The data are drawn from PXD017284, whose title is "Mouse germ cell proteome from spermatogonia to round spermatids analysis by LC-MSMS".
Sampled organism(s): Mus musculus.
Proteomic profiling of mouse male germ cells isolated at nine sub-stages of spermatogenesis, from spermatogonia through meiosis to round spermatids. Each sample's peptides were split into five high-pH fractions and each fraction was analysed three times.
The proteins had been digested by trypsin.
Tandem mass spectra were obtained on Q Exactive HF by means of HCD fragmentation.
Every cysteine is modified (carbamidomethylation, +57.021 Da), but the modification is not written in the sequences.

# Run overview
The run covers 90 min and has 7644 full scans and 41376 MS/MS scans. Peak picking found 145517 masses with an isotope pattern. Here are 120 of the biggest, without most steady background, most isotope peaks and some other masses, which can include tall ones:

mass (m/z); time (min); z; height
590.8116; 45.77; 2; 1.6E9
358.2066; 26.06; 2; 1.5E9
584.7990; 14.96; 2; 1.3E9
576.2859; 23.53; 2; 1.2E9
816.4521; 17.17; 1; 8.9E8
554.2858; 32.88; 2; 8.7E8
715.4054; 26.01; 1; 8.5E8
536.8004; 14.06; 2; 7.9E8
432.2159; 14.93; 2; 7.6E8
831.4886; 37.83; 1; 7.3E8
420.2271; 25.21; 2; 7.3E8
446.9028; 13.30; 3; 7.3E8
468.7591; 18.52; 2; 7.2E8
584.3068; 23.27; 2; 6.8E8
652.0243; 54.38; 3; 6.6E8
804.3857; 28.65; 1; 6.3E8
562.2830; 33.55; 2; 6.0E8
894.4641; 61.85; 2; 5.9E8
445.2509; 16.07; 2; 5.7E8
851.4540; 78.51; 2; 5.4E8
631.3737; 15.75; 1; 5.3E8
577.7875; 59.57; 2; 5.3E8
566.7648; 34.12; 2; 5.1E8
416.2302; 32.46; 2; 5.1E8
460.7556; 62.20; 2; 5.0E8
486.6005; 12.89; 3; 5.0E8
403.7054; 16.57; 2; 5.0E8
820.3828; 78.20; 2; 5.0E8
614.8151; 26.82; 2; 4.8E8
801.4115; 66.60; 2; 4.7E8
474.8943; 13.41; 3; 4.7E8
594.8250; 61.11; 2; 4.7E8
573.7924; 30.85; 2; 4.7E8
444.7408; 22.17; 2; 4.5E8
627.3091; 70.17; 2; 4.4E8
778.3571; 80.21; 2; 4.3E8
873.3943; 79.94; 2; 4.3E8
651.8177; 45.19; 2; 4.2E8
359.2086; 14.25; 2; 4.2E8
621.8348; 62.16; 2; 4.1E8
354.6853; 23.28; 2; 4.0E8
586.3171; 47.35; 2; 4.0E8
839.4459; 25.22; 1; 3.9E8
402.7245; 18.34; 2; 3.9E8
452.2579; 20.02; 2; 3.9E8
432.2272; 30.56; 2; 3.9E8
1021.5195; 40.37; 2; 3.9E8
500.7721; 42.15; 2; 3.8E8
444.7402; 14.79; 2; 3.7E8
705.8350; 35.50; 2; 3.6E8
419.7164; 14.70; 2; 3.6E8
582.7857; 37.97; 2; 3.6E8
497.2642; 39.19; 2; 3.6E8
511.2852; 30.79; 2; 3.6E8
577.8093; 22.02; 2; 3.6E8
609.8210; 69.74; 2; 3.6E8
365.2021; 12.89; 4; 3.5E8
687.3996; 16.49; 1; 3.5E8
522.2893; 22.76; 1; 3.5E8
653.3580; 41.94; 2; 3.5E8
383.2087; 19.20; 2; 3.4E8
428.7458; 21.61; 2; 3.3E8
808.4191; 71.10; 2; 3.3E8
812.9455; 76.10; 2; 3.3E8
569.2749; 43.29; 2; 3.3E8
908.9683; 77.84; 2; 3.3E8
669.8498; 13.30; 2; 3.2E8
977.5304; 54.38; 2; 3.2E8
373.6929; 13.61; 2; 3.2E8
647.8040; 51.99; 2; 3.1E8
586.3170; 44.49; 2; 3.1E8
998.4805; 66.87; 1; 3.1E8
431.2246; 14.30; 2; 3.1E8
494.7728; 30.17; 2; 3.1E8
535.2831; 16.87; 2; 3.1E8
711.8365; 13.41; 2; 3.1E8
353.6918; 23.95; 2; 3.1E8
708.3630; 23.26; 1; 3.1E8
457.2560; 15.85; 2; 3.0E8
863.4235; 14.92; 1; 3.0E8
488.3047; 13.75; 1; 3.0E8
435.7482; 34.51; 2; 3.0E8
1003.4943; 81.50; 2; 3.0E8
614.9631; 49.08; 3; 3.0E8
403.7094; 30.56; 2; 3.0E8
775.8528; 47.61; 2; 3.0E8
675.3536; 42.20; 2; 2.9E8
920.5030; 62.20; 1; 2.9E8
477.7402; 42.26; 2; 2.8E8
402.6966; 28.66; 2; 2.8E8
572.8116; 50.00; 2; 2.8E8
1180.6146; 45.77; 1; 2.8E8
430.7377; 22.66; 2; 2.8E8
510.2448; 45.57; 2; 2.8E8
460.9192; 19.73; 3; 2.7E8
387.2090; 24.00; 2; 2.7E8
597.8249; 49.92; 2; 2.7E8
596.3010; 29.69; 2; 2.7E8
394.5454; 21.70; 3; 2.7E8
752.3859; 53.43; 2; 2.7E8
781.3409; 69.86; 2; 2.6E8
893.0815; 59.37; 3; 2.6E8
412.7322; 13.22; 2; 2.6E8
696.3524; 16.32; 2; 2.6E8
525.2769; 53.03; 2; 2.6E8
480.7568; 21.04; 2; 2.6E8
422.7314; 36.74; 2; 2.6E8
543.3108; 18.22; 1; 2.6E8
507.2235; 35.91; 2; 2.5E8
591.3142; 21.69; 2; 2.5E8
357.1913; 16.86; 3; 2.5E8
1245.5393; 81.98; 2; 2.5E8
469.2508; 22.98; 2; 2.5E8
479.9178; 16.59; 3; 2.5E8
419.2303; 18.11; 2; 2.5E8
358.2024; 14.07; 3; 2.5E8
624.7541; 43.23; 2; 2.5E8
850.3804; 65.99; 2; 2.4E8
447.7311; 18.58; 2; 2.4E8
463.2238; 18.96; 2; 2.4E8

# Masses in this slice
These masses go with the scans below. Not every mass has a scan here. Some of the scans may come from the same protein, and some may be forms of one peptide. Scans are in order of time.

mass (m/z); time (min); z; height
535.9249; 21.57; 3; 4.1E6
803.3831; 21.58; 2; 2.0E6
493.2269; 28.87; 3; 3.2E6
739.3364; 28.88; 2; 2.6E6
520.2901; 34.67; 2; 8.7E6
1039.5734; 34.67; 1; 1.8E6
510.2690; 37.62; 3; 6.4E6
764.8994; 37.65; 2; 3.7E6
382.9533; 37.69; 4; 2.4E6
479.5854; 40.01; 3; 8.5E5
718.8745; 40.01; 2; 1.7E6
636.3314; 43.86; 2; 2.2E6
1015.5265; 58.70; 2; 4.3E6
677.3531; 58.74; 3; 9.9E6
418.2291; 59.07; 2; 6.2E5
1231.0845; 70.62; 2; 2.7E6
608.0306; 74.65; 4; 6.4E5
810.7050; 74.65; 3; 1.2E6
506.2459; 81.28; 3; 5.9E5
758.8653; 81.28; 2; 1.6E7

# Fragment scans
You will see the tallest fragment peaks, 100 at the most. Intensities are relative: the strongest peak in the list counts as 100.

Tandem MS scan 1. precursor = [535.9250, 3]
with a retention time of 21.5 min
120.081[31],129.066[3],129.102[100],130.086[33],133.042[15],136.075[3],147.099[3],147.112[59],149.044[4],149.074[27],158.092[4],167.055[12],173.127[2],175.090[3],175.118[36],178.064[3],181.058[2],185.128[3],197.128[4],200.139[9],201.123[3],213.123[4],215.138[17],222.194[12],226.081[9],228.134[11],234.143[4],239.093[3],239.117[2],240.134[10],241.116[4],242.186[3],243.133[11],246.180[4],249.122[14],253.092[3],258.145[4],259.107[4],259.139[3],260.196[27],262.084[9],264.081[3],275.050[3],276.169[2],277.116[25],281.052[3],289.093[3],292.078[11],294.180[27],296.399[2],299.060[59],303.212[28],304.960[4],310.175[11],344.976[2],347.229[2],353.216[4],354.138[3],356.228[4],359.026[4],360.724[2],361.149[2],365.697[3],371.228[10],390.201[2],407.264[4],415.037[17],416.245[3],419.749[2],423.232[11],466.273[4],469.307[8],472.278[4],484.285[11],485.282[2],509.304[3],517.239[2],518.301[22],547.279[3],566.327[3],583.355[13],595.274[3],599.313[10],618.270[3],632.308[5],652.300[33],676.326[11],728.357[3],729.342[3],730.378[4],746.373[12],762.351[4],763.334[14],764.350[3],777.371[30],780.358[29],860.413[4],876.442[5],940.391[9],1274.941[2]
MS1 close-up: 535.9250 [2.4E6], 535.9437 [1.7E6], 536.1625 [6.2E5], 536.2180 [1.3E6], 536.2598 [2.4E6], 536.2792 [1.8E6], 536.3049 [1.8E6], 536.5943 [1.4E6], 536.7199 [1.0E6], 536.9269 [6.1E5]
Interpreted peaks:
ion	m/z
y1	147.112
y2	246.180
y3	347.229
y4	484.285
y5	599.313
y6	746.373
y7	860.413
y10++	618.270
b2	258.145
b3	371.228
b4	472.278
b5	632.308
y1-H2O	129.102
y1-NH3	130.086
y4-H2O	466.273
y6-NH3	729.342
b2-H2O	240.134
b2-NH3	241.116
b3-H2O	353.216
internal-DHT	354.138
F immonium	120.081
C(cam) immonium	133.042
Suggested sequence: KEITCNNFDHTVK, probability 0.99
From: Structural maintenance of chromosomes flexible hinge domain-containing protein 1 (Smchd1, Q6P5D8)
Apparently also in the isolation window: KGVAINM(ox)VTEEDKR, charge 3, m/z 535.94; its peaks: y1 175.118, y2 303.212, b4 356.228, y4 547.279, b6 583.355, y5 676.326, y6 777.371, y7 876.442

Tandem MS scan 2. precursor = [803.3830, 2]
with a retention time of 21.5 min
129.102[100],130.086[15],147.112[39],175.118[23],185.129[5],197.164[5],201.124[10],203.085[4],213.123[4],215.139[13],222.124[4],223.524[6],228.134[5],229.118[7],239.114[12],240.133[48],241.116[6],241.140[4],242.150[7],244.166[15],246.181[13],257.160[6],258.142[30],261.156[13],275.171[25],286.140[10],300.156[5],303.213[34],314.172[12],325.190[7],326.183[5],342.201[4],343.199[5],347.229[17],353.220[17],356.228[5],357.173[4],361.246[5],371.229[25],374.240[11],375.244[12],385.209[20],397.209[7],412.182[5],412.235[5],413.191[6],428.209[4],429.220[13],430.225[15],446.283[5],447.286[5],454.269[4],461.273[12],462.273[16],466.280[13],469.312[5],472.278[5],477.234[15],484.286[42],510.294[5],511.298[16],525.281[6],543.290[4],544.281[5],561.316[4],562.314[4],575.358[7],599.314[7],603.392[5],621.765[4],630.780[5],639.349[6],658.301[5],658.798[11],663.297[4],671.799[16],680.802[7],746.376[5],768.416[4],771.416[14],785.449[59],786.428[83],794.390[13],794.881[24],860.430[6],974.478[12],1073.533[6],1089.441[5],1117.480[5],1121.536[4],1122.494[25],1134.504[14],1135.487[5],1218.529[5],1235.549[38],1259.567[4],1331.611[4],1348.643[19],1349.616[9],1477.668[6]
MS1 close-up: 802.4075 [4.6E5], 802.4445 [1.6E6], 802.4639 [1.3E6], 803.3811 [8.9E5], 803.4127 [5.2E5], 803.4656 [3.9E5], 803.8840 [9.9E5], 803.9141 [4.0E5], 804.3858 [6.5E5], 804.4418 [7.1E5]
The same neutral mass as scan 1, at another charge and at about the same time. Recurring here: that scan's b4, y1, y2, y3, y4, y5, y6 and y7.
Interpreted peaks:
ion	m/z
y1	147.112
y2	246.181
y3	347.229
y4	484.286
y5	599.314
y6	746.376
y7	860.430
y8	974.478
y9	1134.504
y10	1235.549
y11	1348.643
y12	1477.668
b2	258.142
b3	371.229
b4	472.278
b9	1122.494
b10	1259.567
b11++	680.802
y1-H2O	129.102
y1-NH3	130.086
y4-H2O	466.280
y9-NH3	1117.480
y10-NH3	1218.529
y11-NH3	1331.611
b2-H2O	240.133
b2-NH3	241.116
b3-H2O	353.220
b4-H2O	454.269
b10-NH3++	621.765
b11-H2O++	671.799
precursor-H2O++	794.390
precursor-NH3++	794.881
Suggested sequence: KEITCNNFDHTVK, probability 0.99
From: Structural maintenance of chromosomes flexible hinge domain-containing protein 1 (Smchd1, Q6P5D8)

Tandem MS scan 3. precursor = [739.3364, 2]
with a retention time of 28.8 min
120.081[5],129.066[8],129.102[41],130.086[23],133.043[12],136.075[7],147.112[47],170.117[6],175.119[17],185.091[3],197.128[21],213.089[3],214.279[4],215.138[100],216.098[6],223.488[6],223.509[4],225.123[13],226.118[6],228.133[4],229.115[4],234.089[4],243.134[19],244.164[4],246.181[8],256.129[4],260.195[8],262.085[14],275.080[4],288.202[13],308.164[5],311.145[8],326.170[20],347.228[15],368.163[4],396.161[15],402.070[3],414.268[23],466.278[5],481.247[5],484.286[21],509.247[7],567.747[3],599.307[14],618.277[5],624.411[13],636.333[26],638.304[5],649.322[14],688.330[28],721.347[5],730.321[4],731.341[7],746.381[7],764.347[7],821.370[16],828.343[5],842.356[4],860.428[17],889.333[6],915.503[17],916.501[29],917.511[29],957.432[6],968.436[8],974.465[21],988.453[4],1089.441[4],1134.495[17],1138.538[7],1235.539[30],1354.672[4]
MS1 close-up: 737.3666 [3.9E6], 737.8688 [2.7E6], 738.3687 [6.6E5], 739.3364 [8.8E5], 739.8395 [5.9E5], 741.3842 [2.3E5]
Compared with scan 2, this peptide measures about 128.09 Da lighter. Shared peaks include scan 2's y3, y4, y5, y6, y7, y8, y9 and y10. Moved by the same mass: scan 2's b3 to 243.134 (b2 here).
Interpreted peaks:
ion	m/z
y1	147.112
y2	246.181
y3	347.228
y4	484.286
y5	599.307
y6	746.381
y7	860.428
y8	974.465
y9	1134.495
y9++	567.747
y10	1235.539
y10++	618.277
b2	243.134
y1-H2O	129.102
y1-NH3	130.086
y4-H2O	466.278
y8-NH3	957.432
b2-H2O	225.123
b3-H2O	326.170
a2	215.138
internal-TC-CO	234.089
internal-TC	262.085
internal-CN	275.080
F immonium	120.081
C(cam) immonium	133.043
Suggested sequence: EITCNNFDHTVK, probability 0.99
From: Structural maintenance of chromosomes flexible hinge domain-containing protein 1 (Smchd1, Q6P5D8)

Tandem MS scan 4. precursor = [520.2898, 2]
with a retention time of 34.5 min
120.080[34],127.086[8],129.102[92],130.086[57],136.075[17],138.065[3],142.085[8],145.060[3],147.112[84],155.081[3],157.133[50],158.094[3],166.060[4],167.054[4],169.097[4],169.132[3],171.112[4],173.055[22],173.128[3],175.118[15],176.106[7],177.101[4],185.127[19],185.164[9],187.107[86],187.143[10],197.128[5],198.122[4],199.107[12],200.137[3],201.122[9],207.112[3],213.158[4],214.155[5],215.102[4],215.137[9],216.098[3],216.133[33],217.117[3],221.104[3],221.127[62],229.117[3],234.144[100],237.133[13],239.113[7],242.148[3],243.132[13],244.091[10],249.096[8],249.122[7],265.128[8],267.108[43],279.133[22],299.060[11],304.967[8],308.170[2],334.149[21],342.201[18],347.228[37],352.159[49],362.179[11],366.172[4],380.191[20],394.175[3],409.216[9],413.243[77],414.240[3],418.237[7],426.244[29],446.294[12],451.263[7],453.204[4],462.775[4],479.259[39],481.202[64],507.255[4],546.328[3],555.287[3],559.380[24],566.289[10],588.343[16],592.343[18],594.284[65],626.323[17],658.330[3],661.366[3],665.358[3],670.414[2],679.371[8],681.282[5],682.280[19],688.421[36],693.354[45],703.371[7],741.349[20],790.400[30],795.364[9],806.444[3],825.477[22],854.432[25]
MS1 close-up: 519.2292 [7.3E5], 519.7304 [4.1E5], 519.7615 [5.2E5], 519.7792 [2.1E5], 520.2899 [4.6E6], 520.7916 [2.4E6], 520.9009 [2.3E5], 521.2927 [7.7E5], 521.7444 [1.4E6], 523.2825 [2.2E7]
Interpreted peaks:
ion	m/z
y1	147.112
y2	234.144
y3	347.228
y4	446.294
y5	559.380
y6	688.421
y7	825.477
y7++	413.243
y8++	462.775
b2	215.102
b3	352.159
b4	481.202
b5	594.284
b6	693.354
b7	806.444
y1-H2O	129.102
y1-NH3	130.086
y2-H2O	216.133
y2-NH3	217.117
y4-NH3++	215.137
y6-H2O	670.414
b3-H2O	334.149
a2	187.107
a4	453.204
a5	566.289
a6	665.358
internal-LS-CO	173.128
internal-LV-CO	185.164
internal-LS	201.122
internal-LV	213.158
internal-VH	237.133
internal-HE-CO	239.113
internal-EL	243.132
internal-HE-H2O	249.096
internal-HE	267.108
internal-ELV	342.201
internal-HEL-H2O	362.179
internal-VHE	366.172
internal-HEL	380.191
internal-VHEL	479.259
Suggested sequence: DVHELVLSK, probability 0.99
From: Structural maintenance of chromosomes flexible hinge domain-containing protein 1 (Smchd1, Q6P5D8)

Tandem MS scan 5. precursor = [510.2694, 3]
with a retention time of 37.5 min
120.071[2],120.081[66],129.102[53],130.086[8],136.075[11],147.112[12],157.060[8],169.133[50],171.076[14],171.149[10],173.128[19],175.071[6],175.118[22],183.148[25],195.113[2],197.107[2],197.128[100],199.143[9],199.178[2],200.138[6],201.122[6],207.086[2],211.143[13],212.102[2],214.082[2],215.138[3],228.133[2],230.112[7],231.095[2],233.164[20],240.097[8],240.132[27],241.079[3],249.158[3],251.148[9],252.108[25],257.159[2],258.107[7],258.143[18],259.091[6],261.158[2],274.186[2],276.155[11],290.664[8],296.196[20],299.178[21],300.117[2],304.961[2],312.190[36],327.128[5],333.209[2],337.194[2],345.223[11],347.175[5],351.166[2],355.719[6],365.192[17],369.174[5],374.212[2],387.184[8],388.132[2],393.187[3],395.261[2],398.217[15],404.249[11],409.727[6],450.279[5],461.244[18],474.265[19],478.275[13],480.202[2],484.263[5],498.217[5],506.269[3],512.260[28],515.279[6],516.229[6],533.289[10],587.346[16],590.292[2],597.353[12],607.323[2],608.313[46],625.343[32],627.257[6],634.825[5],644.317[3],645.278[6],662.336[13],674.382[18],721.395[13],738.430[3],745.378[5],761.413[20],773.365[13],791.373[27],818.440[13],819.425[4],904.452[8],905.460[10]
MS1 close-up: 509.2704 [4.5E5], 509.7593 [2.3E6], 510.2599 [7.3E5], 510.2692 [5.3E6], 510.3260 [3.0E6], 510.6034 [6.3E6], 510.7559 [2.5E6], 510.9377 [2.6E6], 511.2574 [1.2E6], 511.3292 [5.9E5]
Interpreted peaks:
ion	m/z
y1	147.112
y2	276.155
y3	404.249
y4	533.289
y5	662.336
y6	791.373
y7	904.452
y10++	634.825
y11+++	461.244
b2	261.158
b3	398.217
b4	512.260
b5	625.343
b6	738.430
y1-H2O	129.102
y1-NH3	130.086
y2-H2O	258.143
y4-H2O	515.279
y5-H2O	644.317
y6-H2O	773.365
y6-H2O++	387.184
b5-NH3	608.313
b6-NH3	721.395
a2	233.164
a4	484.263
internal-LHN	365.192
internal-EEE	388.132
internal-LHNL	478.275
internal-EEEK	516.229
F immonium	120.081
Suggested sequence: FLHNLIEEEKEK, probability 0.99
From: Structural maintenance of chromosomes flexible hinge domain-containing protein 1 (Smchd1, Q6P5D8)

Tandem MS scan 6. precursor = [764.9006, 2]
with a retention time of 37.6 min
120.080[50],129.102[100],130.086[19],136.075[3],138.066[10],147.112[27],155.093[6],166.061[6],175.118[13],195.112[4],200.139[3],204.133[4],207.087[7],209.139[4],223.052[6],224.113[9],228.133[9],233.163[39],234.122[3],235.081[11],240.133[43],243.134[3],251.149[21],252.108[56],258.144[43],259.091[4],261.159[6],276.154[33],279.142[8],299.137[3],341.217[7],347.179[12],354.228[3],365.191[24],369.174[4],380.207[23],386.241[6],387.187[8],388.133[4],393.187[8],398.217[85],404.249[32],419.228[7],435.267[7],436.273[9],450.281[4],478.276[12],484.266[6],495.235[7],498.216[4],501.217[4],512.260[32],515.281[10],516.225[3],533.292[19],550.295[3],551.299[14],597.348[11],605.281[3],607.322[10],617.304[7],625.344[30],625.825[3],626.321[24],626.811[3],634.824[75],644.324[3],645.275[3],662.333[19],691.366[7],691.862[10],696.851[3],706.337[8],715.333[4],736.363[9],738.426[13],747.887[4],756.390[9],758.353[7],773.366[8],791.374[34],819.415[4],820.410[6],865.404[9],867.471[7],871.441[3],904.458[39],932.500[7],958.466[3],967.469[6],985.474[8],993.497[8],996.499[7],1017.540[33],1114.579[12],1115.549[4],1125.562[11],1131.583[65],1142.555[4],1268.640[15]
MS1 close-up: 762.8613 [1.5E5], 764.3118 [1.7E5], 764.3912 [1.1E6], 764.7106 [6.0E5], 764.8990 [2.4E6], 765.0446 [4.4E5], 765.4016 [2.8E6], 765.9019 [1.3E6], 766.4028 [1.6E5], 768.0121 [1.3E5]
The same neutral mass as scan 5, in a different charge state and at about the same time. The peaks in common include scan 5's y1, y2, y3, y4, y5, y6, y7 and y10++.
Interpreted peaks:
ion	m/z
y1	147.112
y2	276.154
y3	404.249
y4	533.292
y5	662.333
y6	791.374
y7	904.458
y8	1017.540
y9	1131.583
y10	1268.640
y10++	634.824
y11++	691.366
b2	261.159
b3	398.217
b4	512.260
b5	625.344
b6	738.426
b7	867.471
b9	1125.562
y1-H2O	129.102
y1-NH3	130.086
y2-H2O	258.144
y3-H2O	386.241
y4-H2O	515.281
y5-H2O	644.324
y6-H2O	773.366
y6-H2O++	387.187
y10-H2O++	625.825
b3-H2O	380.207
b4-NH3	495.235
a2	233.163
a4	484.266
a5	597.348
precursor-NH3++	756.390
internal-NL-CO	200.139
internal-HN-CO	224.113
internal-NL	228.133
internal-IE	243.134
internal-LH	251.149
internal-HN	252.108
internal-EE	259.091
internal-NLI	341.217
internal-LHN	365.191
internal-EEE	388.133
internal-LHNL	478.276
internal-IEEE	501.217
internal-EEEK	516.225
F immonium	120.080
y11++ isotope	691.862
Suggested sequence: FLHNLIEEEKEK, probability 0.99
From: Structural maintenance of chromosomes flexible hinge domain-containing protein 1 (Smchd1, Q6P5D8)

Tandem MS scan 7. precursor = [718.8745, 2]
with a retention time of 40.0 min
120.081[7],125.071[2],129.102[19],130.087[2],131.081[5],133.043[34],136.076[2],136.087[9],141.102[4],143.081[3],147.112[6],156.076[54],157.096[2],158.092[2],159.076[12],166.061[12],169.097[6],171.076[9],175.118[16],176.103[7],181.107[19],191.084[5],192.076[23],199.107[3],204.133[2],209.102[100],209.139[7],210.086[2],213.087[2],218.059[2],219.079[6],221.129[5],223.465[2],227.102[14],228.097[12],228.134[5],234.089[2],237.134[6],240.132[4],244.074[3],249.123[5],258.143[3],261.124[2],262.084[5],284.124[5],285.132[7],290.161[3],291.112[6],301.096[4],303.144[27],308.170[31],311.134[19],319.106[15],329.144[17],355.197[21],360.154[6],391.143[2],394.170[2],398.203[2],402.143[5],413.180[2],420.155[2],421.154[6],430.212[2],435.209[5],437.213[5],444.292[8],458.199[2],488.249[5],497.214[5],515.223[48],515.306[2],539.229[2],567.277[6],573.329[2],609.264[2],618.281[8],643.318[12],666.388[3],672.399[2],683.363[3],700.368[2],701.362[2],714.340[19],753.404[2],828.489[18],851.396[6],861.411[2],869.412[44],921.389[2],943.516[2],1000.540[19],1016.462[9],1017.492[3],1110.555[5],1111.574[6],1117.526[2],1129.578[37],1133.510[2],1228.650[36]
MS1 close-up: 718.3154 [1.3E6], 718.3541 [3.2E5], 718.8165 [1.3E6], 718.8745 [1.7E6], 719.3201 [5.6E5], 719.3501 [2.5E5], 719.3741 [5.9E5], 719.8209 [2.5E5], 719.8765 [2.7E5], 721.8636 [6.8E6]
Interpreted peaks:
ion	m/z
y1	175.118
y4	444.292
y5	573.329
y6	672.399
y8	828.489
y9	943.516
y10	1000.540
y11	1129.578
y12	1228.650
y13++	683.363
b2	209.102
b3	308.170
b4	437.213
b6	609.264
y1-NH3	158.092
y11-H2O	1111.574
b3-H2O	290.161
a2	181.107
internal-GDGV	329.144
Suggested sequence: AHVEGDGVVEGVIR, probability 0.99
From: Structural maintenance of chromosomes flexible hinge domain-containing protein 1 (Smchd1, Q6P5D8)

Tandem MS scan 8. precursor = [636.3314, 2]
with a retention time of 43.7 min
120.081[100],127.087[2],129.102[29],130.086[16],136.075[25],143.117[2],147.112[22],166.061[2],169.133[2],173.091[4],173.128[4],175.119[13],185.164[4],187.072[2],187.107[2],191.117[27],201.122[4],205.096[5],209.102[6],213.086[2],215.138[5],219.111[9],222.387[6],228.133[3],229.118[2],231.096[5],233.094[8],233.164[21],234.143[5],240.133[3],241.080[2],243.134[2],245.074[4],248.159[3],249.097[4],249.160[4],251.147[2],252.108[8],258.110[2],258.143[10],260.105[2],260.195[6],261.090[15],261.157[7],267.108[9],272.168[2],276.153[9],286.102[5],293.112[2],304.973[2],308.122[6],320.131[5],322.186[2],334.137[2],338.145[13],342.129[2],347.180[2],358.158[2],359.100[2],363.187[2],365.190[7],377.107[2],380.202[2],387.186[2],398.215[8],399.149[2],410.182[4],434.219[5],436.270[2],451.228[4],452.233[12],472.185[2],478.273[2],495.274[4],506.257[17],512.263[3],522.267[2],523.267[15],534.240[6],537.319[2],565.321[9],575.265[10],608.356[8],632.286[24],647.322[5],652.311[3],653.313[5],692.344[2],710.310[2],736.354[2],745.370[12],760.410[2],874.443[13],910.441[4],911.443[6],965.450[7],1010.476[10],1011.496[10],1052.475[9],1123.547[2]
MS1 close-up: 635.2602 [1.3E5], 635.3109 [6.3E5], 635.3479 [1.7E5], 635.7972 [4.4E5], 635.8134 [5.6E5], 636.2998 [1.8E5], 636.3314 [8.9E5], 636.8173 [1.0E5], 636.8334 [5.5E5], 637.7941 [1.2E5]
Relative to scan 5, this peptide measures about 257.14 Da lighter. Shared peaks include scan 5's b2, b3, b4, y1 and y2. Shifted by that mass, divided by the ion's charge: that scan's y6 to 534.240 (y4 here), y7 to 647.322 (y5 here), y10++ to 506.257 (y8++ here).
Interpreted peaks:
ion	m/z
y1	147.112
y2	276.153
y4	534.240
y5	647.322
y6	760.410
y7	874.443
y8	1011.496
y8++	506.257
b2	261.157
b3	398.215
b4	512.263
y1-H2O	129.102
y1-NH3	130.086
y2-H2O	258.143
y3-H2O	387.186
b3-H2O	380.202
a2	233.164
internal-LHN	365.190
internal-LHNL	478.273
F immonium	120.081
Suggested sequence: FLHNLIEEEK, probability 0.99
From: Structural maintenance of chromosomes flexible hinge domain-containing protein 1 (Smchd1, Q6P5D8)
Apparently also in the isolation window: AFSGYLGPDESK, charge 2, m/z 635.80; its peaks: b2 219.111, y2 234.143, y3 363.187, y5 575.265, y6 632.286, y7 745.370, y9 965.450

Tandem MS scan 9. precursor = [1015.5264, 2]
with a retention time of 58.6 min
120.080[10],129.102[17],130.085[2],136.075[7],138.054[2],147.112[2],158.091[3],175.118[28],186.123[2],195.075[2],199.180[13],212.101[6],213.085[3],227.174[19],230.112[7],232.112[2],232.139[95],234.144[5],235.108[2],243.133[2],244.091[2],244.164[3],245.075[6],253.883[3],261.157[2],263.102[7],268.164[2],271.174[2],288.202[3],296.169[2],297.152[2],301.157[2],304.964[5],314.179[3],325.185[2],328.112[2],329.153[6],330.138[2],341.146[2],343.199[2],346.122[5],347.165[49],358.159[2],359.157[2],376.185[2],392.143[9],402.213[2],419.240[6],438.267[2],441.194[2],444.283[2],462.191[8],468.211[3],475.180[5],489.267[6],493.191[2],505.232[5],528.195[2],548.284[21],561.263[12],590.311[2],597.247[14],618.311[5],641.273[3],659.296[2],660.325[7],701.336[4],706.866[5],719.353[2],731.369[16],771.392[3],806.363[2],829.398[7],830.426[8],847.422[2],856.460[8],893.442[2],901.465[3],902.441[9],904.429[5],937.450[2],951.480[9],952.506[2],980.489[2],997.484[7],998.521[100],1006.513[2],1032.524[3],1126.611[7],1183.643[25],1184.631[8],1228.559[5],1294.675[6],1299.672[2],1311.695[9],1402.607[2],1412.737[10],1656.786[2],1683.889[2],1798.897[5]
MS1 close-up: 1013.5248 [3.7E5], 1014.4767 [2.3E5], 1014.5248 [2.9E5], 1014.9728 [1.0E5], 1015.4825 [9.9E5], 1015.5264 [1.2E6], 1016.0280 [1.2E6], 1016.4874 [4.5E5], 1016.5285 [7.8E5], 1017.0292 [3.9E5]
Interpreted peaks:
ion	m/z
y1	175.118
y2	232.139
y3	347.165
y4	462.191
y5	561.263
y6	660.325
y7	731.369
y8	830.426
y9	901.465
y10	998.521
y11	1126.611
y12	1183.643
y13	1311.695
y14	1412.737
y14++	706.866
y15++	771.392
y16	1656.786
y17++	902.441
b2	227.174
b4	489.267
b5	618.311
b6	719.353
b7	847.422
b8	904.429
b9	1032.524
b12	1299.672
b16	1683.889
b17	1798.897
y1-NH3	158.091
y3-H2O	329.153
y3-NH3	330.138
y10-H2O	980.489
y13-NH3	1294.675
y17-H2O++	893.442
b6-H2O	701.336
b7-H2O	829.398
a2	199.180
a5	590.311
precursor-H2O++	1006.513
internal-GK	186.123
internal-TQ-H2O	212.101
internal-TQ	230.112
internal-FD-CO	235.108
internal-DE	245.075
internal-LF	261.157
internal-FD	263.102
internal-PAV	268.164
internal-QGK	314.179
internal-DET-H2O	328.112
internal-DET	346.122
internal-LFD	376.185
internal-FDE	392.143
internal-PAVAV	438.267
internal-FDET	493.191
F immonium	120.080
Suggested sequence: LLFDETQGKPAVAVVDN(deam)GR, probability 0.99
From: Structural maintenance of chromosomes flexible hinge domain-containing protein 1 (Smchd1, Q6P5D8)

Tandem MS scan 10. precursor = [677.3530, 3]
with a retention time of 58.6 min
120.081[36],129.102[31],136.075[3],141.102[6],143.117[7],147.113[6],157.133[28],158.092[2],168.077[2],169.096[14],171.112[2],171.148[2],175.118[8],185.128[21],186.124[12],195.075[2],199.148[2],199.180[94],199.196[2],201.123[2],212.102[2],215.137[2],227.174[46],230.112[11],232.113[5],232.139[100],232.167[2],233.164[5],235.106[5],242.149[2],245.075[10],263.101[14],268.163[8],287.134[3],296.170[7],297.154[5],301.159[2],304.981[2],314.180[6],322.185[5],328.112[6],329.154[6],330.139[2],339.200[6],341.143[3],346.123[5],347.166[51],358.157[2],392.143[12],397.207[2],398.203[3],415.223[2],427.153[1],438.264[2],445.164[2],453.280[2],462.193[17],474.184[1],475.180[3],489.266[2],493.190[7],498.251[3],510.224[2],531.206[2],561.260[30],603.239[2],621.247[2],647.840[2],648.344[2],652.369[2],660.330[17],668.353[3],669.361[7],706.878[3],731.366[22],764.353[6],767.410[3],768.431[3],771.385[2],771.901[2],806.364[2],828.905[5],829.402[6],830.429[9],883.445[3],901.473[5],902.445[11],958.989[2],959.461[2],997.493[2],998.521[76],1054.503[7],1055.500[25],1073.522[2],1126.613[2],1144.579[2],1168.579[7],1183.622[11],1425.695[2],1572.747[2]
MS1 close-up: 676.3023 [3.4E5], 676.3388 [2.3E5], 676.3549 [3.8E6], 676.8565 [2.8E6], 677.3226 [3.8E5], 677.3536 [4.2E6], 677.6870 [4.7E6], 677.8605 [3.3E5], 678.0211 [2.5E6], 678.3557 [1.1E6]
Same neutral mass as scan 9, at another charge and at about the same time. Shared peaks include that scan's y8, y9, y10, y11, y12, y14++, y15++ and y17++.
Interpreted peaks:
ion	m/z
y1	175.118
y2	232.139
y3	347.166
y4	462.193
y5	561.260
y6	660.330
y7	731.366
y8	830.429
y9	901.473
y10	998.521
y11	1126.613
y12	1183.622
y14++	706.878
y15++	771.385
y16++	828.905
y17++	902.445
y18++	958.989
b2	227.174
b4	489.266
y1-NH3	158.092
y3-H2O	329.154
y3-NH3	330.139
y4-NH3	445.164
y9-H2O	883.445
y13-NH3++	647.840
b7-H2O	829.402
a2	199.180
internal-PA-CO	141.102
internal-AV-CO	143.117
internal-PA	169.096
internal-AV	171.112
internal-GK	186.124
internal-TQ-H2O	212.102
internal-TQ	230.112
internal-FD-CO	235.106
internal-AVA	242.149
internal-DE	245.075
internal-FD	263.101
internal-PAV	268.163
internal-TQG	287.134
internal-QGK	314.180
internal-DET-H2O	328.112
internal-PAVA	339.200
internal-DET	346.123
internal-FDE	392.143
internal-DETQ	474.184
internal-FDET	493.190
F immonium	120.081
y13-NH3++ isotope	648.344
Suggested sequence: LLFDETQGKPAVAVVDN(deam)GR, probability 0.99
From: Structural maintenance of chromosomes flexible hinge domain-containing protein 1 (Smchd1, Q6P5D8)

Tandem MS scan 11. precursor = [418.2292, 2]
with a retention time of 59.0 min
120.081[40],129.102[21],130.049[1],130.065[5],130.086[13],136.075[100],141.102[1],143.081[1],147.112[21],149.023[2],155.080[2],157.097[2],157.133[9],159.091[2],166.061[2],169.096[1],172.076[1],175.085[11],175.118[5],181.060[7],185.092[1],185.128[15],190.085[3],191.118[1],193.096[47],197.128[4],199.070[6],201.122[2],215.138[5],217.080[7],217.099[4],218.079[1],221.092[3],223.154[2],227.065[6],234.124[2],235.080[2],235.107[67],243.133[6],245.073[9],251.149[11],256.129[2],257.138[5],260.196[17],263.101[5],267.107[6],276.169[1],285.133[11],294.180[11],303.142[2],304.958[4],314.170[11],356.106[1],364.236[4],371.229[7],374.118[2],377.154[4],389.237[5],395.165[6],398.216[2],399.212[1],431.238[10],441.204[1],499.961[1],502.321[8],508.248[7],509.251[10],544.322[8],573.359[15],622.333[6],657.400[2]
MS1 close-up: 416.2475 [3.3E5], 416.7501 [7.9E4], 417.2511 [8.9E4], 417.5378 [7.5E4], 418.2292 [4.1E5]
Interpreted peaks:
ion	m/z
y1	147.112
y2	260.196
y3	389.237
y4	502.321
y5	573.359
b2	263.101
y1-H2O	129.102
y1-NH3	130.086
y3-H2O	371.229
a2	235.107
internal-ALE	314.170
F immonium	120.081
Suggested sequence: DFALELK, probability 0.98
From: Guanylate-binding protein 3 (Gbp3, Q61107)

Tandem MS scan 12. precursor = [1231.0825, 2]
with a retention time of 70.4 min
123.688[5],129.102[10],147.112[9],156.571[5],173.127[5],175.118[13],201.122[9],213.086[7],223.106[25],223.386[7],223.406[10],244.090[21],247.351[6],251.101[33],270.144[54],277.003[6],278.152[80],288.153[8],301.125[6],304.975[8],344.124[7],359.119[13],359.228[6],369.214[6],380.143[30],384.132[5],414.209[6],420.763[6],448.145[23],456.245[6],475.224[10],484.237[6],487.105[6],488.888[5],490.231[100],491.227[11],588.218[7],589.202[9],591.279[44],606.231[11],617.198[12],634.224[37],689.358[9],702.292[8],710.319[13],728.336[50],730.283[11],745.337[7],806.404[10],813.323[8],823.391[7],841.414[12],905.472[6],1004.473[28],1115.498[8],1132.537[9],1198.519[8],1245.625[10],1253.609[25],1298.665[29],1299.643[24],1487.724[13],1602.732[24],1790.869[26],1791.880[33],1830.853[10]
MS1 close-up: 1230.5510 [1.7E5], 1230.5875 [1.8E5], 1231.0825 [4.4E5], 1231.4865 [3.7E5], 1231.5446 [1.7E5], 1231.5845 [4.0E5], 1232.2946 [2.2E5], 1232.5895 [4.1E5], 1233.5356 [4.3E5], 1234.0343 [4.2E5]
Interpreted peaks:
ion	m/z
y1	147.112
y2	278.152
y4	490.231
y5	591.279
y6	728.336
y7	841.414
y8	1004.473
y9	1132.537
y10	1245.625
y12	1487.724
y13	1602.732
y15	1830.853
b2	201.122
b3	288.153
b7	745.337
y1-H2O	129.102
y6-H2O	710.319
b3-H2O	270.144
b4-H2O	369.214
b5-NH3	484.237
b11-NH3	1198.519
a2	173.127
internal-PD	213.086
internal-NE	244.090
internal-PDM	344.124
internal-NED	359.119
internal-YLH	414.209
Suggested sequence: LSSVNEDLDNQLQYLHTPDMK selected as M+1, probability 0.99
From: Structural maintenance of chromosomes flexible hinge domain-containing protein 1 (Smchd1, Q6P5D8)

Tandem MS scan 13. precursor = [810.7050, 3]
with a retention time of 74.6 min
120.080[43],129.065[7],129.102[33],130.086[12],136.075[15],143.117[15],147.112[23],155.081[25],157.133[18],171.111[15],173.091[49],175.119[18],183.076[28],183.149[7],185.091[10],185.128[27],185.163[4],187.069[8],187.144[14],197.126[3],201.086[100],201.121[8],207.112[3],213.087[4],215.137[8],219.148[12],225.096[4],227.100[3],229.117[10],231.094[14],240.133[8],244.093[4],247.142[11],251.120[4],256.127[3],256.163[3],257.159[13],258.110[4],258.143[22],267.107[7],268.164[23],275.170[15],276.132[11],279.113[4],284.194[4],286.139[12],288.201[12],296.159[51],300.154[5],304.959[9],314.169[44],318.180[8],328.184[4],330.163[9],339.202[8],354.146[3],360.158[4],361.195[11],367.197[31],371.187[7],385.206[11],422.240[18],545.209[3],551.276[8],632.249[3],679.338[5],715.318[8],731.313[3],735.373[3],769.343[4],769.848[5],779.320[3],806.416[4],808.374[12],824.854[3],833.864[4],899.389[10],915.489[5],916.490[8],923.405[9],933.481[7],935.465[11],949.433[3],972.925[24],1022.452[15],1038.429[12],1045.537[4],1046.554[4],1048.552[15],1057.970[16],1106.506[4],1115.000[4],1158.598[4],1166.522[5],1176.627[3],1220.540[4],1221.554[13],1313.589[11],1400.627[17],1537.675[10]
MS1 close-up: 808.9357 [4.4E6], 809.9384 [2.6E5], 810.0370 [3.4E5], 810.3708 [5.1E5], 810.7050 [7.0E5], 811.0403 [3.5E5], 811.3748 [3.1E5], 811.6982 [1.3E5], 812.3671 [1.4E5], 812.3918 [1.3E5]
Interpreted peaks:
ion	m/z
y1	147.112
y2	275.170
y3	422.240
y4	551.276
y5	679.338
y6	808.374
y7	923.405
y8	1038.429
y9	1166.522
y10	1313.589
y11	1400.627
y12	1537.675
y12++	769.343
y13++	833.864
y14++	899.389
y15++	972.925
y16++	1022.452
y17++	1057.970
b2	201.086
b3	314.169
b4	385.206
y1-H2O	129.102
y1-NH3	130.086
y2-H2O	257.159
y2-NH3	258.143
y13-H2O++	824.854
b2-H2O	183.076
b3-H2O	296.159
b4-H2O	367.197
a2	173.091
internal-AV-CO	143.117
internal-AI-CO	157.133
internal-AV	171.111
internal-AI	185.128
internal-VF-CO	219.148
internal-HS	225.096
internal-VF	247.142
internal-FM-CO	251.120
internal-AIA	256.163
internal-EH	267.107
internal-FQ	276.132
internal-FM	279.113
internal-IAV	284.194
internal-AVF	318.180
F immonium	120.080
y12++ isotope	769.848
Suggested sequence: EAIAVFMEHSFKDDEQEFQK selected as M+2, probability 0.99
From: Guanylate-binding protein 3 (Gbp3, Q61107)

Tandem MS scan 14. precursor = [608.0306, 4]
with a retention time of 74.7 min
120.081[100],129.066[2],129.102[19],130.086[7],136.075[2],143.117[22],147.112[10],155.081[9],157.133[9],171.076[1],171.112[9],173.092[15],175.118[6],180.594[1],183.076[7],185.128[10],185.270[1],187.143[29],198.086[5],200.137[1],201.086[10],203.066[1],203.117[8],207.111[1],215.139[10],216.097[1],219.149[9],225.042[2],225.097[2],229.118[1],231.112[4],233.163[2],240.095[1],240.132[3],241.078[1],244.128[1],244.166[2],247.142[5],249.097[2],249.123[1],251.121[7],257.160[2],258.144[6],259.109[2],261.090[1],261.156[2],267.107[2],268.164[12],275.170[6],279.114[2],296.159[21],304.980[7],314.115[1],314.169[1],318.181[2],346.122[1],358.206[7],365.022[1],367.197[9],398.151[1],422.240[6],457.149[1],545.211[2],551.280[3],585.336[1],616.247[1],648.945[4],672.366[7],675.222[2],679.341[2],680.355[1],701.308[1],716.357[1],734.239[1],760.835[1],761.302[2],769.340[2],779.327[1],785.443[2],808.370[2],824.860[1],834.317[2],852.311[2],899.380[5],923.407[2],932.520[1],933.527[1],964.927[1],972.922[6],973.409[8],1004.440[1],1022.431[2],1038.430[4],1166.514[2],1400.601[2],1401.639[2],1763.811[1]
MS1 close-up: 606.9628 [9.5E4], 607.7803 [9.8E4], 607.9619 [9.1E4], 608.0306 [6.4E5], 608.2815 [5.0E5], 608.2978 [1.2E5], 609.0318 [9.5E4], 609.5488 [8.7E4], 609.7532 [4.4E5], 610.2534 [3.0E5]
Interpreted peaks:
ion	m/z
y1	147.112
y2	275.170
y3	422.240
y4	551.280
y5	679.341
y6	808.370
y7	923.407
y8	1038.430
y9	1166.514
y11	1400.601
y12++	769.340
y14++	899.380
y15++	972.922
y15+++	648.945
b2	201.086
b3	314.169
y1-H2O	129.102
y1-NH3	130.086
y2-H2O	257.160
y2-NH3	258.144
y12-NH3++	760.835
y13-H2O++	824.860
b2-H2O	183.076
b3-H2O	296.159
b4-H2O	367.197
a2	173.092
internal-AV-CO	143.117
internal-AI-CO	157.133
internal-AV	171.112
internal-AI	185.128
internal-VF-CO	219.149
internal-HS	225.097
internal-KD	244.128
internal-VF	247.142
internal-EH-H2O	249.097
internal-FM-CO	251.121
internal-ME	261.090
internal-EH	267.107
internal-FM	279.114
internal-AVF	318.181
internal-FMEH	545.211
F immonium	120.081
Suggested sequence: EAIAVFMEHSFKDDEQEFQK selected as M+1, probability 0.99
From: Guanylate-binding protein 3 (Gbp3, Q61107)

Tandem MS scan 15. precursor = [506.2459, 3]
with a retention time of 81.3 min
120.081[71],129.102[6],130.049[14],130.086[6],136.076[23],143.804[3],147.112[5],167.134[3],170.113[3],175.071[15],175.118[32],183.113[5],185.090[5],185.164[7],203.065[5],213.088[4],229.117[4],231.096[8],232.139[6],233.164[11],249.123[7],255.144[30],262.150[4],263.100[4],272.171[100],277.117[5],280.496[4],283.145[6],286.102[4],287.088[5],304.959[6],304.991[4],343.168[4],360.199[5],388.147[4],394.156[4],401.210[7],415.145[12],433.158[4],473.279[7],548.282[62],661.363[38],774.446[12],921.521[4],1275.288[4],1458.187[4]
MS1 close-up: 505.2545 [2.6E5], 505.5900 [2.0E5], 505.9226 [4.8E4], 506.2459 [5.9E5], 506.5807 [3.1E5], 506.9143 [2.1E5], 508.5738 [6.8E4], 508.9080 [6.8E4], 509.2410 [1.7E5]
Interpreted peaks:
ion	m/z
y1	175.118
y2	272.171
y3	401.210
y4	548.282
y5	661.363
y6	774.446
y7	921.521
b2	203.065
b4	433.158
y2-NH3	255.144
b3-H2O	286.102
b4-H2O	415.145
a2	175.071
internal-TE-H2O	213.088
internal-TE	231.096
internal-FE-CO	249.123
internal-FE	277.117
F immonium	120.081
Y immonium	136.076
Suggested sequence: DSTEYFIIFEPR, probability 0.99
From: Structural maintenance of chromosomes flexible hinge domain-containing protein 1 (Smchd1, Q6P5D8)

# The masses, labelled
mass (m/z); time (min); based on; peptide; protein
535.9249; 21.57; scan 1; KEITCNNFDHTVK; Smchd1
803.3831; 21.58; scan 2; KEITCNNFDHTVK; Smchd1
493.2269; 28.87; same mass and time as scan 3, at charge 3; EITCNNFDHTVK; Smchd1
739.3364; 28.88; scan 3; EITCNNFDHTVK; Smchd1
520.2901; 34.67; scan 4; DVHELVLSK; Smchd1
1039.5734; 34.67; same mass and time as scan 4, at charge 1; DVHELVLSK; Smchd1
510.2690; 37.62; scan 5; FLHNLIEEEKEK; Smchd1
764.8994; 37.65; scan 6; FLHNLIEEEKEK; Smchd1
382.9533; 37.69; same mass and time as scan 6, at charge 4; FLHNLIEEEKEK; Smchd1
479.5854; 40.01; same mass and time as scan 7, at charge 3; AHVEGDGVVEGVIR; Smchd1
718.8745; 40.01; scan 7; AHVEGDGVVEGVIR; Smchd1
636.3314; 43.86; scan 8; FLHNLIEEEK; Smchd1
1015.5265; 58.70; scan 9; LLFDETQGKPAVAVVDN(deam)GR; Smchd1
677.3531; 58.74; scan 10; LLFDETQGKPAVAVVDN(deam)GR; Smchd1
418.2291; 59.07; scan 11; DFALELK; Gbp3
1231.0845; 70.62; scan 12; LSSVNEDLDNQLQYLHTPDMK selected as M+1; Smchd1
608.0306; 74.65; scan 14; EAIAVFMEHSFKDDEQEFQK selected as M+1; Gbp3
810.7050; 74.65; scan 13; EAIAVFMEHSFKDDEQEFQK selected as M+2; Gbp3
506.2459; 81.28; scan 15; DSTEYFIIFEPR; Smchd1
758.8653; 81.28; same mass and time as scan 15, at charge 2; DSTEYFIIFEPR; Smchd1

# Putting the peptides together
- Scans 1, 2, 3, 4, 5, 6, 7, 8, 9, 10, 12 and 15: 9 peptides of Structural maintenance of chromosomes flexible hinge domain-containing protein 1 (Smchd1, Q6P5D8). These scans cover residues 80-92, 169-187, 261-269, 305-316, 415-428, 1586-1597 and 1920-1940 of its 2007 residues.
- Scans 11, 13 and 14: 2 peptides of Guanylate-binding protein 3 (Gbp3, Q61107). These scans cover residues 176-182 and 356-375 of its 620 residues.